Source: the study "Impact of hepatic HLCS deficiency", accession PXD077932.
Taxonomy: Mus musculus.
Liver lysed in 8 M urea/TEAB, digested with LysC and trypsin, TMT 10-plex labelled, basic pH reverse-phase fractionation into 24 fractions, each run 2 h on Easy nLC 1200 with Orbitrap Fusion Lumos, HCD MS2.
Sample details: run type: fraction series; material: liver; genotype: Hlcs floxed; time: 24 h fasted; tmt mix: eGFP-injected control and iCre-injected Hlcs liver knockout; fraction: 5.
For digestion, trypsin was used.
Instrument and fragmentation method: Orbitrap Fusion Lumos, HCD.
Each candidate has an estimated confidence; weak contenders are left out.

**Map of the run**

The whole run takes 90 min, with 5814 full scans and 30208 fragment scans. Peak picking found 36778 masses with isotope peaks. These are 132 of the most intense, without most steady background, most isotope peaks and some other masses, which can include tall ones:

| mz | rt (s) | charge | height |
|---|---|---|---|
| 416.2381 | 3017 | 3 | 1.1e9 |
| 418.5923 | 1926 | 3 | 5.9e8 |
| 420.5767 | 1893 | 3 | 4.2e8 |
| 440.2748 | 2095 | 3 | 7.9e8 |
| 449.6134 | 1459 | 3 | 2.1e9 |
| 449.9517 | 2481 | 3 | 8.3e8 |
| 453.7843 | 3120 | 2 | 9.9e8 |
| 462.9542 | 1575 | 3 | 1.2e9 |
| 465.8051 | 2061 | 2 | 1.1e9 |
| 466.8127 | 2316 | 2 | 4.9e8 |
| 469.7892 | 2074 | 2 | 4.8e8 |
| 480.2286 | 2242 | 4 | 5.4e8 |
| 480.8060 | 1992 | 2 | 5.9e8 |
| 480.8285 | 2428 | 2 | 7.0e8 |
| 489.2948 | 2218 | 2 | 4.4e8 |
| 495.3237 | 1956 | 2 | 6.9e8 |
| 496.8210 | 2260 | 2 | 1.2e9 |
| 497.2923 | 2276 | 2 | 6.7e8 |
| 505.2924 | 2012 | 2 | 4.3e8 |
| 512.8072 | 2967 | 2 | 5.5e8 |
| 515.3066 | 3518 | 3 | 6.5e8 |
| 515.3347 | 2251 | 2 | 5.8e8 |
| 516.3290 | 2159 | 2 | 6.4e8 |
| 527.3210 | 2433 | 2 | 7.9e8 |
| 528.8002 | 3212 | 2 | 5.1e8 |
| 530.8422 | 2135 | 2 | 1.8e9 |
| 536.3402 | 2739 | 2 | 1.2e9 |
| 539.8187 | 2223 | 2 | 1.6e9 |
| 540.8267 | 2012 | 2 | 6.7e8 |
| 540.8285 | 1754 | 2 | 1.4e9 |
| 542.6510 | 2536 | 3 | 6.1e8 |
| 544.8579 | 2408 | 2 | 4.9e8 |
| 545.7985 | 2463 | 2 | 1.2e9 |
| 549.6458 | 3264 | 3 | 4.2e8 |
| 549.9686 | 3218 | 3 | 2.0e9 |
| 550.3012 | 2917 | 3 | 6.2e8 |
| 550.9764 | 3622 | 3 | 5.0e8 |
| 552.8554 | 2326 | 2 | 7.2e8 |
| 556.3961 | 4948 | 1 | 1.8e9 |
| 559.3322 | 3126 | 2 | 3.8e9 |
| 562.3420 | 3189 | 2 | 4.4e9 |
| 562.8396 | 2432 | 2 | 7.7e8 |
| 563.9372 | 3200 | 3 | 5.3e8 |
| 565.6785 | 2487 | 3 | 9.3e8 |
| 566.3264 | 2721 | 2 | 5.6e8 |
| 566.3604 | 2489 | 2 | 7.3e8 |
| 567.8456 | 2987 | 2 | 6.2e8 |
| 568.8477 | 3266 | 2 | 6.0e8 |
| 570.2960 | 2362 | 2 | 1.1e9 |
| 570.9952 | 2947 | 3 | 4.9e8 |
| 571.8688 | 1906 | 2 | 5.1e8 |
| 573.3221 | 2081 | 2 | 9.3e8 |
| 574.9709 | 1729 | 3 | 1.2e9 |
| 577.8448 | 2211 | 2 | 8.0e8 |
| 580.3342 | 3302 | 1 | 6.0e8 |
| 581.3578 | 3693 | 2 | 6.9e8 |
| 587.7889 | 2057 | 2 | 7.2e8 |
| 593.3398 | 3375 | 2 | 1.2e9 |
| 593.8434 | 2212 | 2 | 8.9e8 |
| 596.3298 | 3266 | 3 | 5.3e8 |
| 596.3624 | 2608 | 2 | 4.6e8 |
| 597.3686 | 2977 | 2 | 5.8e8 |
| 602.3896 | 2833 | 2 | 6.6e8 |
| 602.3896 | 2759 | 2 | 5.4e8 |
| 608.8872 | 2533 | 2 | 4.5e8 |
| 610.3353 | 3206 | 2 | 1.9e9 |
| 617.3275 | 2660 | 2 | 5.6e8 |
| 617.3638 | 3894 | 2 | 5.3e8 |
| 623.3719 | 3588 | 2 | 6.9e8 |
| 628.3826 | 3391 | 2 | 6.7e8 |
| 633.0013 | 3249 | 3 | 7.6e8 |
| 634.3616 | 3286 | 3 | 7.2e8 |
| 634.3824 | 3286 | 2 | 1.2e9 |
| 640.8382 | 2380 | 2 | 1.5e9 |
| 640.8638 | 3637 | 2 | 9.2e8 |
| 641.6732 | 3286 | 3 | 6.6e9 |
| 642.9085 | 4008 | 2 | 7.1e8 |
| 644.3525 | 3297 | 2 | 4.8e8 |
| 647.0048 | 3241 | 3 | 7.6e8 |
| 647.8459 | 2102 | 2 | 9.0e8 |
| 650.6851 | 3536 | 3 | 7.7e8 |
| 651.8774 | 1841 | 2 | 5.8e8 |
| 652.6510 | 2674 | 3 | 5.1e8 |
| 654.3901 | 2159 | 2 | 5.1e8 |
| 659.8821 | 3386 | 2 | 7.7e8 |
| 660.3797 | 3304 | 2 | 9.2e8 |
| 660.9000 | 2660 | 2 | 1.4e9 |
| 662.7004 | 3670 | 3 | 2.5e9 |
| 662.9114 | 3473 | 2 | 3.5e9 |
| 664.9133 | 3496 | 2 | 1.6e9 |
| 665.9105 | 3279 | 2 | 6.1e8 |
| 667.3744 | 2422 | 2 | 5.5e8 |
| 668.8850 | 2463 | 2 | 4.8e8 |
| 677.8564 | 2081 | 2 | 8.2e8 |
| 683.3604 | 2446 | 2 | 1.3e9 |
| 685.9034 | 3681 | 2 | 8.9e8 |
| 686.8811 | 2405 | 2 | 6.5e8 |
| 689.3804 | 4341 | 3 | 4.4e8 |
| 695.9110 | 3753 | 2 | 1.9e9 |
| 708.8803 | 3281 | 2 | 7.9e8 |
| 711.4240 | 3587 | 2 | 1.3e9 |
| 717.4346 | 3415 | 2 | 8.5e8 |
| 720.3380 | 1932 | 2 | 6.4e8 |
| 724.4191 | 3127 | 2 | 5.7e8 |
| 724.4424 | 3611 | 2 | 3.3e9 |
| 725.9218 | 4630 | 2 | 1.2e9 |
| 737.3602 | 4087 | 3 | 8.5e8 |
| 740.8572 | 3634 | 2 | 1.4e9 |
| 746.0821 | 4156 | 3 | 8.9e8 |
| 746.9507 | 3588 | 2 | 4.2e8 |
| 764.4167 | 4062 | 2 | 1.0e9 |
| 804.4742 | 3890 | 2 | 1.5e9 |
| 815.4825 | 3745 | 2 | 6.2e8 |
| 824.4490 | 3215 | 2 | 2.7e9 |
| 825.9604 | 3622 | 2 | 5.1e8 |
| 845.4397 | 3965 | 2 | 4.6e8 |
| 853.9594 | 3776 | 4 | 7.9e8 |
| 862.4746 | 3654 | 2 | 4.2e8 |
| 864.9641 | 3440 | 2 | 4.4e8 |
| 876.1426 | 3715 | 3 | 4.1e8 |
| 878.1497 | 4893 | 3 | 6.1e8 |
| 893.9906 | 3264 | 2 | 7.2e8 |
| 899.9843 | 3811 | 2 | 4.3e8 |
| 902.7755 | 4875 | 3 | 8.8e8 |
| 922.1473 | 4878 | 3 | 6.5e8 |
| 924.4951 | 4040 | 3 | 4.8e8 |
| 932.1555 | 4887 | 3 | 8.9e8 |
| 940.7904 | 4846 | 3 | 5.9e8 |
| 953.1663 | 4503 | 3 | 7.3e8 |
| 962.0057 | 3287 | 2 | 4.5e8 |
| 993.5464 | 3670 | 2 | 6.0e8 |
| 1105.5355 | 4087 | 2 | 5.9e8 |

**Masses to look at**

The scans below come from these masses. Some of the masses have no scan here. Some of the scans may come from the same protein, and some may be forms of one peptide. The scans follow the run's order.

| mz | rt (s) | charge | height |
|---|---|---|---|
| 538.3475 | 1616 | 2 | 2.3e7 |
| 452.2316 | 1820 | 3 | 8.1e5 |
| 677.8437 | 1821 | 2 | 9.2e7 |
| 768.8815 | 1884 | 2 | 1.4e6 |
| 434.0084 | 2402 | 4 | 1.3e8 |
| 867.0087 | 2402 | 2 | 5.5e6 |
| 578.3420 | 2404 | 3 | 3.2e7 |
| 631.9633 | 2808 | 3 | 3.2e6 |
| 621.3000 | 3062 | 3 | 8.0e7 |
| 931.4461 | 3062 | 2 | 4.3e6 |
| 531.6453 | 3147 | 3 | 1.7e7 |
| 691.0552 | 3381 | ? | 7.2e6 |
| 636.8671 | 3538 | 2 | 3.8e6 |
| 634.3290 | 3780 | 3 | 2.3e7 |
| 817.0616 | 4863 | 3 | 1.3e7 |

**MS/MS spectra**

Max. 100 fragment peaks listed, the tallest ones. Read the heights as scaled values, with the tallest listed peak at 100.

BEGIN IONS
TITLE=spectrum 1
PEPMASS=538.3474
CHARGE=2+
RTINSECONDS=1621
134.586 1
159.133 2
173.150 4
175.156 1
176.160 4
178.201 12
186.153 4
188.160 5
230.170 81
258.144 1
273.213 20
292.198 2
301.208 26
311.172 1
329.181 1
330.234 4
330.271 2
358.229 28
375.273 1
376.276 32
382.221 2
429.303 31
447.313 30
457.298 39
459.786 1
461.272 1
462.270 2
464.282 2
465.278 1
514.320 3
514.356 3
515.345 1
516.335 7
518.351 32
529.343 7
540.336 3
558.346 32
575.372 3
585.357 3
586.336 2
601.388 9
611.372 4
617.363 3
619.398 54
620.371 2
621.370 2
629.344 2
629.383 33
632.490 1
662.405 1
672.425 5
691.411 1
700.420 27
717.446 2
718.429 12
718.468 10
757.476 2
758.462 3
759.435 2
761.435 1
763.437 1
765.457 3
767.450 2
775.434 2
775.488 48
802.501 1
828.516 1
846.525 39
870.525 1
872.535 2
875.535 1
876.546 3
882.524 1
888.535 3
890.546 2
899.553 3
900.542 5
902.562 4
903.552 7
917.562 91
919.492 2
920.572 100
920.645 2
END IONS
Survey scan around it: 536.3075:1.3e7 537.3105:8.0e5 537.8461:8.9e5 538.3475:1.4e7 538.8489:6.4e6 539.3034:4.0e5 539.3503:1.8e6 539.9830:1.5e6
Leading candidate: (tmt)-AGVTAAK(tmt)
Confidence: 99%
Protein: Carnitine O-palmitoyltransferase 2, mitochondrial (Cpt2, P52825)
Peaks accounted for: 230.170: tag ion | 258.144: internal GVT | 273.213: a1+ | 301.208: b1+ | 329.181: internal GVTA | 330.234: a2+ | 358.229: b2+ | 376.276: y1+ | 429.303: a3+ | 447.313: y2+ | 457.298: b3+ | 518.351: y3+ | 529.343: precursor-H2O++ | 540.336: b4-H2O+ | 558.346: b4+ | 601.388: y4-H2O+ | 611.372: b5-H2O+ | 619.398: y4+ | 629.383: b5+ | 672.425: a6+ | 700.420: b6+ | 718.468: y5+ | 757.476: y6-H2O+ | 758.462: y6-NH3+ | 775.488: y6+

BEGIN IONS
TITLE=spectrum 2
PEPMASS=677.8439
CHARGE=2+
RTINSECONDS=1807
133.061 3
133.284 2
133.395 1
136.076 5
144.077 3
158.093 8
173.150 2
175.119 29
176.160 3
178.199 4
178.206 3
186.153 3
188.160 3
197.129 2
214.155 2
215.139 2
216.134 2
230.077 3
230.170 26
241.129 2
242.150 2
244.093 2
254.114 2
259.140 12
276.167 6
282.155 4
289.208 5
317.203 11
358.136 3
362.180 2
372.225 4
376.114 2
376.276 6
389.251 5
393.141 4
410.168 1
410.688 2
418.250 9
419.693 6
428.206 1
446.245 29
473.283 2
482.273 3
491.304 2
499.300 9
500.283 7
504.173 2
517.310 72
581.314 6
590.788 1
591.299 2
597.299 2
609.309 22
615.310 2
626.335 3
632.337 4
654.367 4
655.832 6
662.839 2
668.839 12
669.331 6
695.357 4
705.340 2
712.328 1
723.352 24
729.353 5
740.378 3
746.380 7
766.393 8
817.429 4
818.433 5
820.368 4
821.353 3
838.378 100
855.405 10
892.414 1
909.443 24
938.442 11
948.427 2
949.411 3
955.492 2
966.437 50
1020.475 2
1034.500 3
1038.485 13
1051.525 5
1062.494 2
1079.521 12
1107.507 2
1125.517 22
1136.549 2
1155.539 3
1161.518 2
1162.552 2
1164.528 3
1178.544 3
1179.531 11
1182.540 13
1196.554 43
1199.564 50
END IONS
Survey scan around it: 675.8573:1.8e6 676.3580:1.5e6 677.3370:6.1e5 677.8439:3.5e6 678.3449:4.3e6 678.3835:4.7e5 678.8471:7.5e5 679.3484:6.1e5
Leading candidate: (tmt)-SEYNDQLTR
Confidence: 99%
Protein: Carnitine O-palmitoyltransferase 2, mitochondrial (Cpt2, P52825)
Peaks accounted for: 136.076: Y immonium | 158.093: y1-NH3+ | 175.119: y1+ | 197.129: internal LT-H2O | 214.155: internal QL-CO | 215.139: internal LT | 230.077: internal ND | 230.170: tag ion | 242.150: internal QL | 244.093: internal DQ | 259.140: y2-NH3+ | 276.167: y2+ | 289.208: a1+ | 317.203: b1+ | 358.136: internal NDQ | 372.225: y3-NH3+ | 389.251: y3+ | 393.141: internal YND | 418.250: a2+ | 446.245: b2+ | 499.300: y4-H2O+ | 500.283: y4-NH3+ | 517.310: y4+ | 581.314: a3+ | 591.299: b3-H2O+ | 609.309: b3+ | 615.310: y5-NH3+ | 632.337: y5+ | 668.839: precursor-H2O++ | 669.331: precursor-NH3++ | 695.357: a4+ | 705.340: b4-H2O+ | 723.352: b4+ | 729.353: y6-NH3+ | 746.380: y6+ | 820.368: b5-H2O+ | 821.353: b5-NH3+ | 838.378: b5+ | 892.414: y7-NH3+ | 909.443: y7+ | 938.442: a6+ | 948.427: b6-H2O+ | 949.411: b6-NH3+ | 966.437: b6+ | 1020.475: y8-H2O+ | 1038.485: y8+ | 1051.525: a7+ | 1062.494: b7-NH3+ | 1079.521: b7+ | 1162.552: b8-H2O+

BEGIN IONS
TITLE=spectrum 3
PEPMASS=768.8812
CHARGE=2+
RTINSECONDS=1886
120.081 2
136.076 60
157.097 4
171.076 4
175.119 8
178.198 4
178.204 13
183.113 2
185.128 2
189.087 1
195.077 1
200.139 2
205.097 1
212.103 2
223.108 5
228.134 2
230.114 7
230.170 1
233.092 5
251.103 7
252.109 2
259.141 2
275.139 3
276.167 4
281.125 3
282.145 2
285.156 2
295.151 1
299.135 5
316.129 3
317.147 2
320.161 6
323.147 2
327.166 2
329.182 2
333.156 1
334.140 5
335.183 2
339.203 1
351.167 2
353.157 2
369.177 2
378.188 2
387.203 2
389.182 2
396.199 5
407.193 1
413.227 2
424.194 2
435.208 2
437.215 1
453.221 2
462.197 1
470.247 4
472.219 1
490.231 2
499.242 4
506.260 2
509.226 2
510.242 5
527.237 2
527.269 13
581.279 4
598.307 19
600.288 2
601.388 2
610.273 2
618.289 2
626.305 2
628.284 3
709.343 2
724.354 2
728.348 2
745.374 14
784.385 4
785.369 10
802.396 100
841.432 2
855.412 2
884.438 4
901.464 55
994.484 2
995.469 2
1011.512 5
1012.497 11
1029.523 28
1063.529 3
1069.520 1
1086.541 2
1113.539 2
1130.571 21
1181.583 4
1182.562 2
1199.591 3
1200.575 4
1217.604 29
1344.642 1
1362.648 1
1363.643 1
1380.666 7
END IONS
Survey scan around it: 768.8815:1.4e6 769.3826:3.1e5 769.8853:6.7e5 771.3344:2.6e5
Leading candidate: GVYSTQVGFAGGHTR
Confidence: 99%
Protein: Mitochondrial peptide methionine sulfoxide reductase (Msra, Q9D6Y7)
Peaks accounted for: 120.081: F immonium | 136.076: Y immonium | 157.097: b2+ | 171.076: internal ST-H2O | 175.119: y1+ | 189.087: internal ST | 200.139: internal QV-CO | 205.097: internal GF | 212.103: internal TQ-H2O | 223.108: internal YS-CO | 228.134: internal QV | 230.114: internal TQ | 233.092: internal YS-H2O | 251.103: internal YS | 252.109: internal GGH | 259.141: y2-NH3+ | 276.167: y2+ | 285.156: internal QVG | 299.135: internal STQ-H2O | 317.147: internal STQ | 320.161: b3+ | 323.147: internal AGGH | 329.182: internal TQV | 333.156: internal GFAG | 353.157: internal GGHT | 389.182: b4-H2O+ | 396.199: y3-NH3+ | 407.193: b4+ | 413.227: y3+ | 453.221: y4-NH3+ | 470.247: y4+ | 490.231: b5-H2O+ | 506.260: y10-H2O++ | 510.242: y5-NH3+ | 527.269: y5+ | 581.279: y6-NH3+ | 598.307: y6+ | 618.289: b6-H2O+ | 728.348: y7-NH3+ | 745.374: y7+ | 784.385: y8-H2O+ | 785.369: y8-NH3+ | 802.396: y8+ | 884.438: y9-NH3+ | 901.464: y9+ | 1011.512: y10-H2O+ | 1012.497: y10-NH3+ | 1029.523: y10+ | 1113.539: y11-NH3+ | 1130.571: y11+ | 1199.591: y12-H2O+ | 1200.575: y12-NH3+ | 1217.604: y12+ | 1344.642: b14-H2O+ | 1362.648: b14+ | 1363.643: y13-NH3+ | 1380.666: y13+

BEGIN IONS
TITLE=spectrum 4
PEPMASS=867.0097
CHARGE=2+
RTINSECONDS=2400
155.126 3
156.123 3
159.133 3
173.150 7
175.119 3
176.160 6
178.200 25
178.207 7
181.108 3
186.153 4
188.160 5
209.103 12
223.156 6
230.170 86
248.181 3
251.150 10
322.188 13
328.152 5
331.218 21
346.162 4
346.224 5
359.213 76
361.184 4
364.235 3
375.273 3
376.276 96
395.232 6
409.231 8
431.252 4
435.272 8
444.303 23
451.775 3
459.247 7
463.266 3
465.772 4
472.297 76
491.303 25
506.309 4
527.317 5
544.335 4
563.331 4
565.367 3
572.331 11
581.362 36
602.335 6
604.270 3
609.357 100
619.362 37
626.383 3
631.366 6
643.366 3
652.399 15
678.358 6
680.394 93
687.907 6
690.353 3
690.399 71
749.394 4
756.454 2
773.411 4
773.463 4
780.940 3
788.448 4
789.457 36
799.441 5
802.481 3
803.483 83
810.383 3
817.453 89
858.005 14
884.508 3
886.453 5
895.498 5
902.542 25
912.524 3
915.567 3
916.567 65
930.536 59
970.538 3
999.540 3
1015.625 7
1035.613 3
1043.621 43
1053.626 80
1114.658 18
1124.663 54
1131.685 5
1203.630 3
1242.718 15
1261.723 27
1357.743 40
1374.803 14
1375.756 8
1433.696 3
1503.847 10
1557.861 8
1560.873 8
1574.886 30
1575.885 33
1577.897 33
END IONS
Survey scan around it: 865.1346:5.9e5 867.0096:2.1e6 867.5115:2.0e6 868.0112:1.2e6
Leading candidate: (tmt)-ELHAHLLAQDK(tmt)
Confidence: 99%
Protein: Carnitine O-palmitoyltransferase 2, mitochondrial (Cpt2, P52825)
Peaks accounted for: 181.108: internal HA-CO | 209.103: internal HA | 223.156: internal LH-CO | 230.170: tag ion | 251.150: internal LH | 322.188: internal LHA | 331.218: a1+ | 346.162: internal HAH | 359.213: b1+ | 364.235: internal HLL | 376.276: y1+ | 409.231: b5++ | 435.272: internal AHLL | 444.303: a2+ | 459.247: internal LHAH | 465.772: b6++ | 472.297: b2+ | 491.303: y2+ | 527.317: y7++ | 581.362: a3+ | 602.335: y3-NH3+ | 609.357: b3+ | 619.362: y3+ | 631.366: y9++ | 652.399: a4+ | 680.394: b4+ | 687.907: y10++ | 690.399: y4+ | 789.457: a5+ | 799.441: b5-H2O+ | 803.483: y5+ | 817.453: b5+ | 858.005: precursor-H2O++ | 902.542: a6+ | 912.524: b6-H2O+ | 916.567: y6+ | 930.536: b6+ | 1015.625: a7+ | 1035.613: y7-H2O+ | 1043.621: b7+ | 1053.626: y7+ | 1114.658: b8+ | 1124.663: y8+ | 1242.718: b9+ | 1261.723: y9+ | 1357.743: b10+ | 1374.803: y10+

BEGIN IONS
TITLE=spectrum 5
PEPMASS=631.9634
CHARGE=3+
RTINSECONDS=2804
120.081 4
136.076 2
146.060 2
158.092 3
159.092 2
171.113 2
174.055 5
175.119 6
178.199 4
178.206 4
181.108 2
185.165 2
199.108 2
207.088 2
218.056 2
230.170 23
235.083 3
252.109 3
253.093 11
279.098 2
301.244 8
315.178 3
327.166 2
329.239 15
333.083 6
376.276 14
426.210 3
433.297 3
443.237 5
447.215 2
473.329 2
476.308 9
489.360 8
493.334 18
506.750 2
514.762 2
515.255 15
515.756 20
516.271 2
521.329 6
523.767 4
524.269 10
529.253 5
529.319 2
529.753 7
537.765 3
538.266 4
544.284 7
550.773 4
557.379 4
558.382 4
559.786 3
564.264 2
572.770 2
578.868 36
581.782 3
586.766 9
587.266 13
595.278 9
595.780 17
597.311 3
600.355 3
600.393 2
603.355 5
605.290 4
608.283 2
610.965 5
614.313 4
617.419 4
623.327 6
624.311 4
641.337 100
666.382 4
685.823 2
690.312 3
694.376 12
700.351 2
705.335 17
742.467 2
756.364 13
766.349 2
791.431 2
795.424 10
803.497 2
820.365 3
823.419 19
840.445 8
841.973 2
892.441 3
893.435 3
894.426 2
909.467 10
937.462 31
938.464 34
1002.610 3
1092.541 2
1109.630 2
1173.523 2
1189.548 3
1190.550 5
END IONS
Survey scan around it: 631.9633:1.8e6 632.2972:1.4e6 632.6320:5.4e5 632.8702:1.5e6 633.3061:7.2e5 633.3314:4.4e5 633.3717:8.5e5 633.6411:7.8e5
Leading candidate: (tmt)-VFW(diox)ENHDPTQGM(ox)R
Confidence: 90%
Protein: Mitochondrial peptide methionine sulfoxide reductase (Msra, Q9D6Y7)
Peaks accounted for: 120.081: F immonium | 158.092: y1-NH3+ | 159.092: W immonium | 175.119: y1+ | 230.170: tag ion | 301.244: a1+ | 315.178: y3-CH4SO+ | 327.166: internal PTQ | 329.239: b1+ | 443.237: y4-CH4SO+ | 476.308: b2+ | 529.253: b6-NH3++ | 529.753: b6-NH3++ isotope | 537.765: b6++ | 538.266: b6++ isotope | 544.284: y5-CH4SO+ | 586.766: b7-NH3++ | 595.278: b7++ | 608.283: y5+ | 641.337: y6-CH4SO+ | 666.382: a3+ | 694.376: b3+ | 705.335: y6+ | 756.364: y7-CH4SO+ | 795.424: a4+ | 820.365: y7+ | 823.419: b4+ | 909.467: a5+ | 937.462: b5+ | 938.464: b5+ isotope | 1189.548: b7+

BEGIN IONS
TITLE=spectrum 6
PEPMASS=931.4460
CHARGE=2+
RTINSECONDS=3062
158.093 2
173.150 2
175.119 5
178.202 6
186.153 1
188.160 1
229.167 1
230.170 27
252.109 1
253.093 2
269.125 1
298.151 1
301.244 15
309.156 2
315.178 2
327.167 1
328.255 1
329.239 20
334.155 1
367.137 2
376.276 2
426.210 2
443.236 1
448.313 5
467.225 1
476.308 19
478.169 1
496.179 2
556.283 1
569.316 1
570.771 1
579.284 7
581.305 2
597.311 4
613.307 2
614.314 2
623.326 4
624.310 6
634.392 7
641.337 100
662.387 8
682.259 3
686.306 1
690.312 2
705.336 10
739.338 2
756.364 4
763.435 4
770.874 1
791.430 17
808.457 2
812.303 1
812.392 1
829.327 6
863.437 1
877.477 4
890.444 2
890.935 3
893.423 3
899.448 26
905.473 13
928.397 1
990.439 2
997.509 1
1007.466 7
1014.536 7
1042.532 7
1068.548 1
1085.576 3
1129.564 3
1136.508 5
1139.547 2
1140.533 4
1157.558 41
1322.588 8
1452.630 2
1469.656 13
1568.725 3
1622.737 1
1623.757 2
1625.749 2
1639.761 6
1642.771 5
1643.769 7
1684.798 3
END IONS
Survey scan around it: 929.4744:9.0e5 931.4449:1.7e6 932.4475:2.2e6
Relative to scan 5, the neutral mass is about 31.99 Da lighter. Recurring here: scan 5's b1+, b2+, y1+ and y6+. Shifted by that mass, divided by the ion's charge: scan 5's b3+ to 662.387, b4+ to 791.430, b5+ to 905.473, b7+ to 1157.558, b7++ to 579.284.
Leading candidate: (tmt)-VFWENHDPTQGM(ox)R
Confidence: 99%
Protein: Mitochondrial peptide methionine sulfoxide reductase (Msra, Q9D6Y7)
Peaks accounted for: 158.093: y1-NH3+ | 175.119: y1+ | 230.170: tag ion | 301.244: a1+ | 309.156: internal PTQ-H2O | 315.178: y3-CH4SO+ | 327.167: internal PTQ | 329.239: b1+ | 367.137: internal NHD | 443.236: y4-CH4SO+ | 448.313: a2+ | 476.308: b2+ | 496.179: internal ENHD | 570.771: b7-NH3++ | 579.284: b7++ | 634.392: a3+ | 641.337: y6-CH4SO+ | 662.387: b3+ | 705.336: y6+ | 756.364: y7-CH4SO+ | 763.435: a4+ | 770.874: b11++ | 791.430: b4+ | 877.477: a5+ | 893.423: y8-CH4SO+ | 899.448: precursor-CH4SO++ | 905.473: b5+ | 1007.466: y9-CH4SO+ | 1014.536: a6+ | 1042.532: b6+ | 1129.564: a7+ | 1136.508: y10-CH4SO+ | 1139.547: b7-H2O+ | 1140.533: b7-NH3+ | 1157.558: b7+ | 1322.588: y11-CH4SO+ | 1469.656: y12-CH4SO+

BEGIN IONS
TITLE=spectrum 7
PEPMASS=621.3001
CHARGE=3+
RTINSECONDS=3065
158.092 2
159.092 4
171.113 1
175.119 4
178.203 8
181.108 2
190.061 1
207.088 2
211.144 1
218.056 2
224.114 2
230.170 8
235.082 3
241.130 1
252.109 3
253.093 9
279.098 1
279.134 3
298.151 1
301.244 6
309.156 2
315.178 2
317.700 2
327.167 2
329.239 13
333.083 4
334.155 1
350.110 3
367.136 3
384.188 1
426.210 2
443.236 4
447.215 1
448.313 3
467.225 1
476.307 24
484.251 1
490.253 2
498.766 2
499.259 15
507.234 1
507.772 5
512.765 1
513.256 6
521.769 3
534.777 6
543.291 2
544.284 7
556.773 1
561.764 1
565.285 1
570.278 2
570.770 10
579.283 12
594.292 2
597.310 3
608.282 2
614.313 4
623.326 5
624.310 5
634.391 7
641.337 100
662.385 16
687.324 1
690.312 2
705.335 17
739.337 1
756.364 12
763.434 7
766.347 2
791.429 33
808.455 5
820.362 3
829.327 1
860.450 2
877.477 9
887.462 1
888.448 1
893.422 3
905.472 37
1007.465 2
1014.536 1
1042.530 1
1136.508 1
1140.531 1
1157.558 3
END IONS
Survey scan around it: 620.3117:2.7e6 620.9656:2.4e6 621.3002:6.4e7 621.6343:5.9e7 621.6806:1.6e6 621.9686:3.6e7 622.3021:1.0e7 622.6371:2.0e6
Same neutral mass as scan 6, in a different charge state and at about the same time. Recurring here: that scan's b3+, b4+, b5+, b6+, b7+, b7++, y1+ and y6+.
Leading candidate: (tmt)-VFWENHDPTQGM(ox)R
Confidence: 99%
Protein: Mitochondrial peptide methionine sulfoxide reductase (Msra, Q9D6Y7)
Peaks accounted for: 158.092: y1-NH3+ | 159.092: W immonium | 175.119: y1+ | 224.114: internal NH-CO | 230.170: tag ion | 252.109: internal NH | 253.093: internal HD | 301.244: a1+ | 309.156: internal PTQ-H2O | 315.178: y3-CH4SO+ | 327.167: internal PTQ | 329.239: b1+ | 334.155: internal FW | 367.136: internal NHD | 384.188: internal PTQG | 443.236: y4-CH4SO+ | 448.313: a2+ | 476.307: b2+ | 507.234: y4+ | 512.765: b6-H2O++ | 513.256: b6-NH3++ | 521.769: b6++ | 544.284: y5-CH4SO+ | 570.278: b7-H2O++ | 570.770: b7-NH3++ | 579.283: b7++ | 608.282: y5+ | 634.391: a3+ | 641.337: y6-CH4SO+ | 662.385: b3+ | 687.324: y6-H2O+ | 705.335: y6+ | 756.364: y7-CH4SO+ | 763.434: a4+ | 791.429: b4+ | 820.362: y7+ | 877.477: a5+ | 887.462: b5-H2O+ | 888.448: b5-NH3+ | 893.422: y8-CH4SO+ | 905.472: b5+ | 1007.465: y9-CH4SO+ | 1014.536: a6+ | 1042.530: b6+ | 1136.508: y10-CH4SO+ | 1140.531: b7-NH3+ | 1157.558: b7+

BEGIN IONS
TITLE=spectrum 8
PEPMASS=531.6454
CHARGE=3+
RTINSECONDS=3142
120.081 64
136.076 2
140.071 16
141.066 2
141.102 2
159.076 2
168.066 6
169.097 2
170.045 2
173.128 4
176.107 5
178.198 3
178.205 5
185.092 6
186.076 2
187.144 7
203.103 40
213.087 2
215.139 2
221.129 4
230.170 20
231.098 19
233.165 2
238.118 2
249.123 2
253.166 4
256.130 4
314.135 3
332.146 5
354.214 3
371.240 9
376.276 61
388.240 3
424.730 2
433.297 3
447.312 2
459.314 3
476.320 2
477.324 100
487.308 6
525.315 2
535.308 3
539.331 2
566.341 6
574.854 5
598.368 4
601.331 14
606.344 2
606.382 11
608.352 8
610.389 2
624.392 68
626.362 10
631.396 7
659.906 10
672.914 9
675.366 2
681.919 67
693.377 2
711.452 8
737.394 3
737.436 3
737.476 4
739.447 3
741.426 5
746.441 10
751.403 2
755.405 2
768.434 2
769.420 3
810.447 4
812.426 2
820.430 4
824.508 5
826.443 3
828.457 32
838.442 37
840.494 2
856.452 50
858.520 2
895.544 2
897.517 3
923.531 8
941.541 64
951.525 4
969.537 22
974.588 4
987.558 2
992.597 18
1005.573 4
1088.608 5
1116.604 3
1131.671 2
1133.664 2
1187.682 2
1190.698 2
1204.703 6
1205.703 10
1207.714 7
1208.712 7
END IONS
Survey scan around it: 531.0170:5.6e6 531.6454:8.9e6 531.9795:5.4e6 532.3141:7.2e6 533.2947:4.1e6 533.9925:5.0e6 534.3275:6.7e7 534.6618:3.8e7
Leading candidate: TETIRPASIFTK(tmt)
Confidence: 99%
Protein: Carnitine O-palmitoyltransferase 2, mitochondrial (Cpt2, P52825)
Peaks accounted for: 120.081: F immonium | 141.066: internal AS-H2O | 141.102: internal PA-CO | 159.076: internal AS | 169.097: internal PA | 187.144: internal TI-CO | 203.103: a2+ | 213.087: b2-H2O+ | 215.139: internal TI | 221.129: internal FT-CO | 230.170: tag ion | 231.098: b2+ | 238.118: internal PAS-H2O | 249.123: internal FT | 256.130: internal PAS | 314.135: b3-H2O+ | 332.146: b3+ | 371.240: internal TIR | 376.276: y1+ | 459.314: y2-H2O+ | 477.324: y2+ | 566.341: y8-NH3++ | 574.854: y8++ | 601.331: b5+ | 606.382: y3-H2O+ | 624.392: y3+ | 631.396: y9++ | 672.914: y10-H2O++ | 681.919: y10++ | 737.436: y11-H2O++ | 737.476: y4+ | 741.426: a7+ | 746.441: y11++ | 751.403: b7-H2O+ | 769.420: b7+ | 824.508: y5+ | 828.457: a8+ | 838.442: b8-H2O+ | 856.452: b8+ | 895.544: y6+ | 941.541: a9+ | 951.525: b9-H2O+ | 969.537: b9+ | 974.588: y7-H2O+ | 992.597: y7+ | 1088.608: a10+ | 1116.604: b10+ | 1131.671: y8-NH3+

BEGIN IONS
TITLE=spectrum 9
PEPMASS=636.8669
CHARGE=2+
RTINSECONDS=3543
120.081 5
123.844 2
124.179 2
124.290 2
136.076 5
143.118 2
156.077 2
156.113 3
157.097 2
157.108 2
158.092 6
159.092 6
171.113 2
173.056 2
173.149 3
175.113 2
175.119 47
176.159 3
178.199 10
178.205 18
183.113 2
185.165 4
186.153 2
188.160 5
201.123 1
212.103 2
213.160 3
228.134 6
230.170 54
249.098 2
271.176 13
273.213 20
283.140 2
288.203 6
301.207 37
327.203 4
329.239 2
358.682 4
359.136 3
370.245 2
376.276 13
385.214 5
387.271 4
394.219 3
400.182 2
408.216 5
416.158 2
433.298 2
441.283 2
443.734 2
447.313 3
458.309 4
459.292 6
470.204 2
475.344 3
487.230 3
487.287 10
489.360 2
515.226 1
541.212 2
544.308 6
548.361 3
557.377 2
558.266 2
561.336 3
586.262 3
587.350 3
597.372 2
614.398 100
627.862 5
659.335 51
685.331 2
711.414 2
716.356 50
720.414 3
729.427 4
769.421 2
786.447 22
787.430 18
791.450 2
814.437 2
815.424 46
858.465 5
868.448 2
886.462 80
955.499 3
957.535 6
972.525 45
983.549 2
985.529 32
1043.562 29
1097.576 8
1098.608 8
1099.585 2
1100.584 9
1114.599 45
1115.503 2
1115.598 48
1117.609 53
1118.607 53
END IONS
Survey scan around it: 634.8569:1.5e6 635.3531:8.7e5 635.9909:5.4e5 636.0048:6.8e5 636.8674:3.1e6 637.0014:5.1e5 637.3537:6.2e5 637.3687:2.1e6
Leading candidate: (tmt)-AWGDGVAVLR
Confidence: 99%
Protein: Carnitine O-palmitoyltransferase 2, mitochondrial (Cpt2, P52825)
Peaks accounted for: 143.118: internal VA-CO | 157.097: internal GV | 157.108: y1-H2O+ | 158.092: y1-NH3+ | 159.092: W immonium | 171.113: internal VA | 173.056: internal GD | 175.119: y1+ | 185.165: internal VL-CO | 213.160: internal VL | 228.134: internal GVA | 230.170: tag ion | 271.176: y2-NH3+ | 273.213: a1+ | 288.203: y2+ | 301.207: b1+ | 327.203: internal GVAV | 359.136: internal WGD | 370.245: y3-NH3+ | 385.214: y8-NH3++ | 387.271: y3+ | 416.158: internal WGDG | 441.283: y4-NH3+ | 458.309: y4+ | 459.292: a2+ | 487.287: b2+ | 544.308: b3+ | 557.377: y5+ | 597.372: y6-NH3+ | 614.398: y6+ | 627.862: precursor-H2O++ | 659.335: b4+ | 711.414: y7-H2O+ | 716.356: b5+ | 729.427: y7+ | 769.421: y8-NH3+ | 786.447: y8+ | 787.430: a6+ | 815.424: b6+ | 858.465: a7+ | 868.448: b7-H2O+ | 886.462: b7+ | 955.499: y9-NH3+ | 957.535: a8+ | 972.525: y9+ | 985.529: b8+ | 1098.608: b9+

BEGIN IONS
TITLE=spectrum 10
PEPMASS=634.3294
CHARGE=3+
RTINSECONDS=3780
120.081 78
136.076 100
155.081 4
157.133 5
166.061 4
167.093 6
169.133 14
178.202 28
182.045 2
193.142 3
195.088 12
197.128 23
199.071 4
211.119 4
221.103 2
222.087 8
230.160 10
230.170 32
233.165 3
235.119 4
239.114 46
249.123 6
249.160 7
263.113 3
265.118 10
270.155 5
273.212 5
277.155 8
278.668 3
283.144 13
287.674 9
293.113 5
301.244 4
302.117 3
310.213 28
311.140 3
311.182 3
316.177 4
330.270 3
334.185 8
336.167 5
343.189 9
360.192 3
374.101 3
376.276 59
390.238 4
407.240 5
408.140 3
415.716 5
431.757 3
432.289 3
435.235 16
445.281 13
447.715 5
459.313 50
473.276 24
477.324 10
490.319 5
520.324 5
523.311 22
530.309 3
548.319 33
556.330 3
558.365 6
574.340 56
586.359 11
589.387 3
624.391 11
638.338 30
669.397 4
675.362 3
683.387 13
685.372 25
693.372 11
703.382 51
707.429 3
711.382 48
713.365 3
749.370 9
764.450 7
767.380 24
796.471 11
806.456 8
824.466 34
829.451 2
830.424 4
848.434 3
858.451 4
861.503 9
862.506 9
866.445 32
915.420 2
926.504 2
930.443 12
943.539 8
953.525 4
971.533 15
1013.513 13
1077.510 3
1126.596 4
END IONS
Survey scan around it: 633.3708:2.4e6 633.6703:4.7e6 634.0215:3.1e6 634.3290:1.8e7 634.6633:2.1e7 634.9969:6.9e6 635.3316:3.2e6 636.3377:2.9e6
Leading candidate: THPVLYLFYEDM(ox)K(tmt)
Confidence: 99%
Protein: Sulfotransferase 1A1 (Sult1a1, P52840)
Peaks accounted for: 120.081: F immonium | 136.076: Y immonium | 169.133: internal PV-CO | 197.128: internal PV | 211.119: a2+ | 221.103: b2-H2O+ | 230.170: tag ion | 235.119: internal HP | 239.114: b2+ | 249.160: internal LY-CO | 265.118: internal YE-CO | 277.155: internal LY | 283.144: internal FY-CO | 293.113: internal YE | 310.213: internal PVL | 311.140: internal FY | 334.185: internal HPV | 336.167: b3+ | 376.276: y1+ | 390.238: internal LYL | 407.240: a4+ | 408.140: internal YED | 435.235: b4+ | 459.313: y2-CH4SO+ | 473.276: internal PVLY | 520.324: a5+ | 523.311: y2+ | 530.309: b5-H2O+ | 548.319: b5+ | 574.340: y3-CH4SO+ | 586.359: internal PVLYL | 638.338: y3+ | 683.387: a6+ | 693.372: b6-H2O+ | 703.382: y4-CH4SO+ | 711.382: b6+ | 749.370: y4-H2O+ | 767.380: y4+ | 796.471: a7+ | 806.456: b7-H2O+ | 824.466: b7+ | 866.445: y5-CH4SO+ | 930.443: y5+ | 943.539: a8+ | 953.525: b8-H2O+ | 971.533: b8+ | 1013.513: y6-CH4SO+ | 1077.510: y6+ | 1126.596: y7-CH4SO+

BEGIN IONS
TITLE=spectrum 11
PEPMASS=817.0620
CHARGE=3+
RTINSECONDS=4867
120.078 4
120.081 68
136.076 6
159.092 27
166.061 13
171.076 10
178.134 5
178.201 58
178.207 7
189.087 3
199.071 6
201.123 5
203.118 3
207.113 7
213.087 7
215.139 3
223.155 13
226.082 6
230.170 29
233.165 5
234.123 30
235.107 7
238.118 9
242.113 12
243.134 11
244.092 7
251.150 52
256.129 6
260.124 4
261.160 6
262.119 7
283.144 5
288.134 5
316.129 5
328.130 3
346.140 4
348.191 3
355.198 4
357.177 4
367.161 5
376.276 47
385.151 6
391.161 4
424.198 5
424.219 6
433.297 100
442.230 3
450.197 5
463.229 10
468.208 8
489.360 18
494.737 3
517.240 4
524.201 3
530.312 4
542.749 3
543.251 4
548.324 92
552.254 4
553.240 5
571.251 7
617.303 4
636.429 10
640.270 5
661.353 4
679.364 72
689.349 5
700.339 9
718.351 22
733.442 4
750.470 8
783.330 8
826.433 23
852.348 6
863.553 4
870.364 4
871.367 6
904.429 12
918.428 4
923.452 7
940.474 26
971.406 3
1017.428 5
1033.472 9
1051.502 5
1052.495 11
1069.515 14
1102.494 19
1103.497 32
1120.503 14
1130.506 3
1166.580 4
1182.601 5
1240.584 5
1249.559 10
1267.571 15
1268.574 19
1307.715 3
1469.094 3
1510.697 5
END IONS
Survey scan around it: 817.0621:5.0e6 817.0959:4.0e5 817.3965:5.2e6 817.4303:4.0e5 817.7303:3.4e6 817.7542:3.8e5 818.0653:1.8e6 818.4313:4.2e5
Leading candidate: LHPDPGTWESFLENFMDGK(tmt)
Confidence: 99%
Protein: Sulfotransferase 1A1 (Sult1a1, P52840)
Peaks accounted for: 120.081: F immonium | 159.092: W immonium | 207.113: internal SF-CO | 213.087: internal PD | 215.139: internal LE-CO | 223.155: a2+ | 226.082: internal EN-H2O | 230.170: tag ion | 233.165: internal FL-CO | 234.123: internal NF-CO | 235.107: internal SF | 238.118: internal PGT-H2O | 243.134: internal LE | 244.092: internal EN | 251.150: b2+ | 256.129: internal PGT | 261.160: internal FL | 262.119: internal NF | 288.134: internal TW | 316.129: internal WE | 348.191: internal SFL | 357.177: internal LEN | 367.161: internal PDPG | 376.276: y1+ | 391.161: internal ENF | 433.297: y2+ | 463.229: b4+ | 468.208: internal PDPGT | 517.240: b9++ | 530.312: y3-H2O+ | 548.324: y3+ | 571.251: internal PGTWE | 617.303: b6+ | 661.353: y4-H2O+ | 679.364: y4+ | 700.339: b7-H2O+ | 718.351: b7+ | 826.433: y5+ | 904.429: b8+ | 923.452: y6-NH3+ | 940.474: y6+ | 1033.472: b9+ | 1052.495: y7-NH3+ | 1069.515: y7+ | 1102.494: b10-H2O+ | 1120.503: b10+ | 1182.601: y8+ | 1249.559: b11-H2O+ | 1267.571: b11+ | 1268.574: b11+ isotope

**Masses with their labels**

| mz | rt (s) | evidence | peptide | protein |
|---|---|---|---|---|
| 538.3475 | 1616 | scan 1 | (tmt)-AGVTAAK(tmt) | Cpt2 |
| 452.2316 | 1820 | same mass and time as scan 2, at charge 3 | (tmt)-SEYNDQLTR | Cpt2 |
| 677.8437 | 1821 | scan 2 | (tmt)-SEYNDQLTR | Cpt2 |
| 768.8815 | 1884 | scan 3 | GVYSTQVGFAGGHTR | Msra |
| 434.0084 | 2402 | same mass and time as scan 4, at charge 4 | (tmt)-ELHAHLLAQDK(tmt) | Cpt2 |
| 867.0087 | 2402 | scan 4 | (tmt)-ELHAHLLAQDK(tmt) | Cpt2 |
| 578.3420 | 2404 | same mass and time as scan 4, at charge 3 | (tmt)-ELHAHLLAQDK(tmt) | Cpt2 |
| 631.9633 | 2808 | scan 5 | (tmt)-VFW(diox)ENHDPTQGM(ox)R | Msra |
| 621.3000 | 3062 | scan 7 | (tmt)-VFWENHDPTQGM(ox)R | Msra |
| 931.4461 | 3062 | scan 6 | (tmt)-VFWENHDPTQGM(ox)R | Msra |
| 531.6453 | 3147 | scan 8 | TETIRPASIFTK(tmt) | Cpt2 |
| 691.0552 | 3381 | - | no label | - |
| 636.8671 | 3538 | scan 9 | (tmt)-AWGDGVAVLR | Cpt2 |
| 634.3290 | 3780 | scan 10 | THPVLYLFYEDM(ox)K(tmt) | Sult1a1 |
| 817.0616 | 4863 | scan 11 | LHPDPGTWESFLENFMDGK(tmt) | Sult1a1 |

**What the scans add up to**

- Scans 1, 2, 4, 8 and 9: 5 peptides of Carnitine O-palmitoyltransferase 2, mitochondrial (Cpt2, P52825). These scans cover residues 94-104, 143-151, 373-382, 425-431 and 499-510 of its 658 residues.
- Scans 3, 5, 6 and 7: 2 peptides of Mitochondrial peptide methionine sulfoxide reductase (Msra, Q9D6Y7). These scans cover residues 85-99 and 134-146 of its 233 residues.
- Scans 10 and 11: 2 peptides of Sulfotransferase 1A1 (Sult1a1, P52840). These scans cover residues 144-162 and 181-193 of its 291 residues.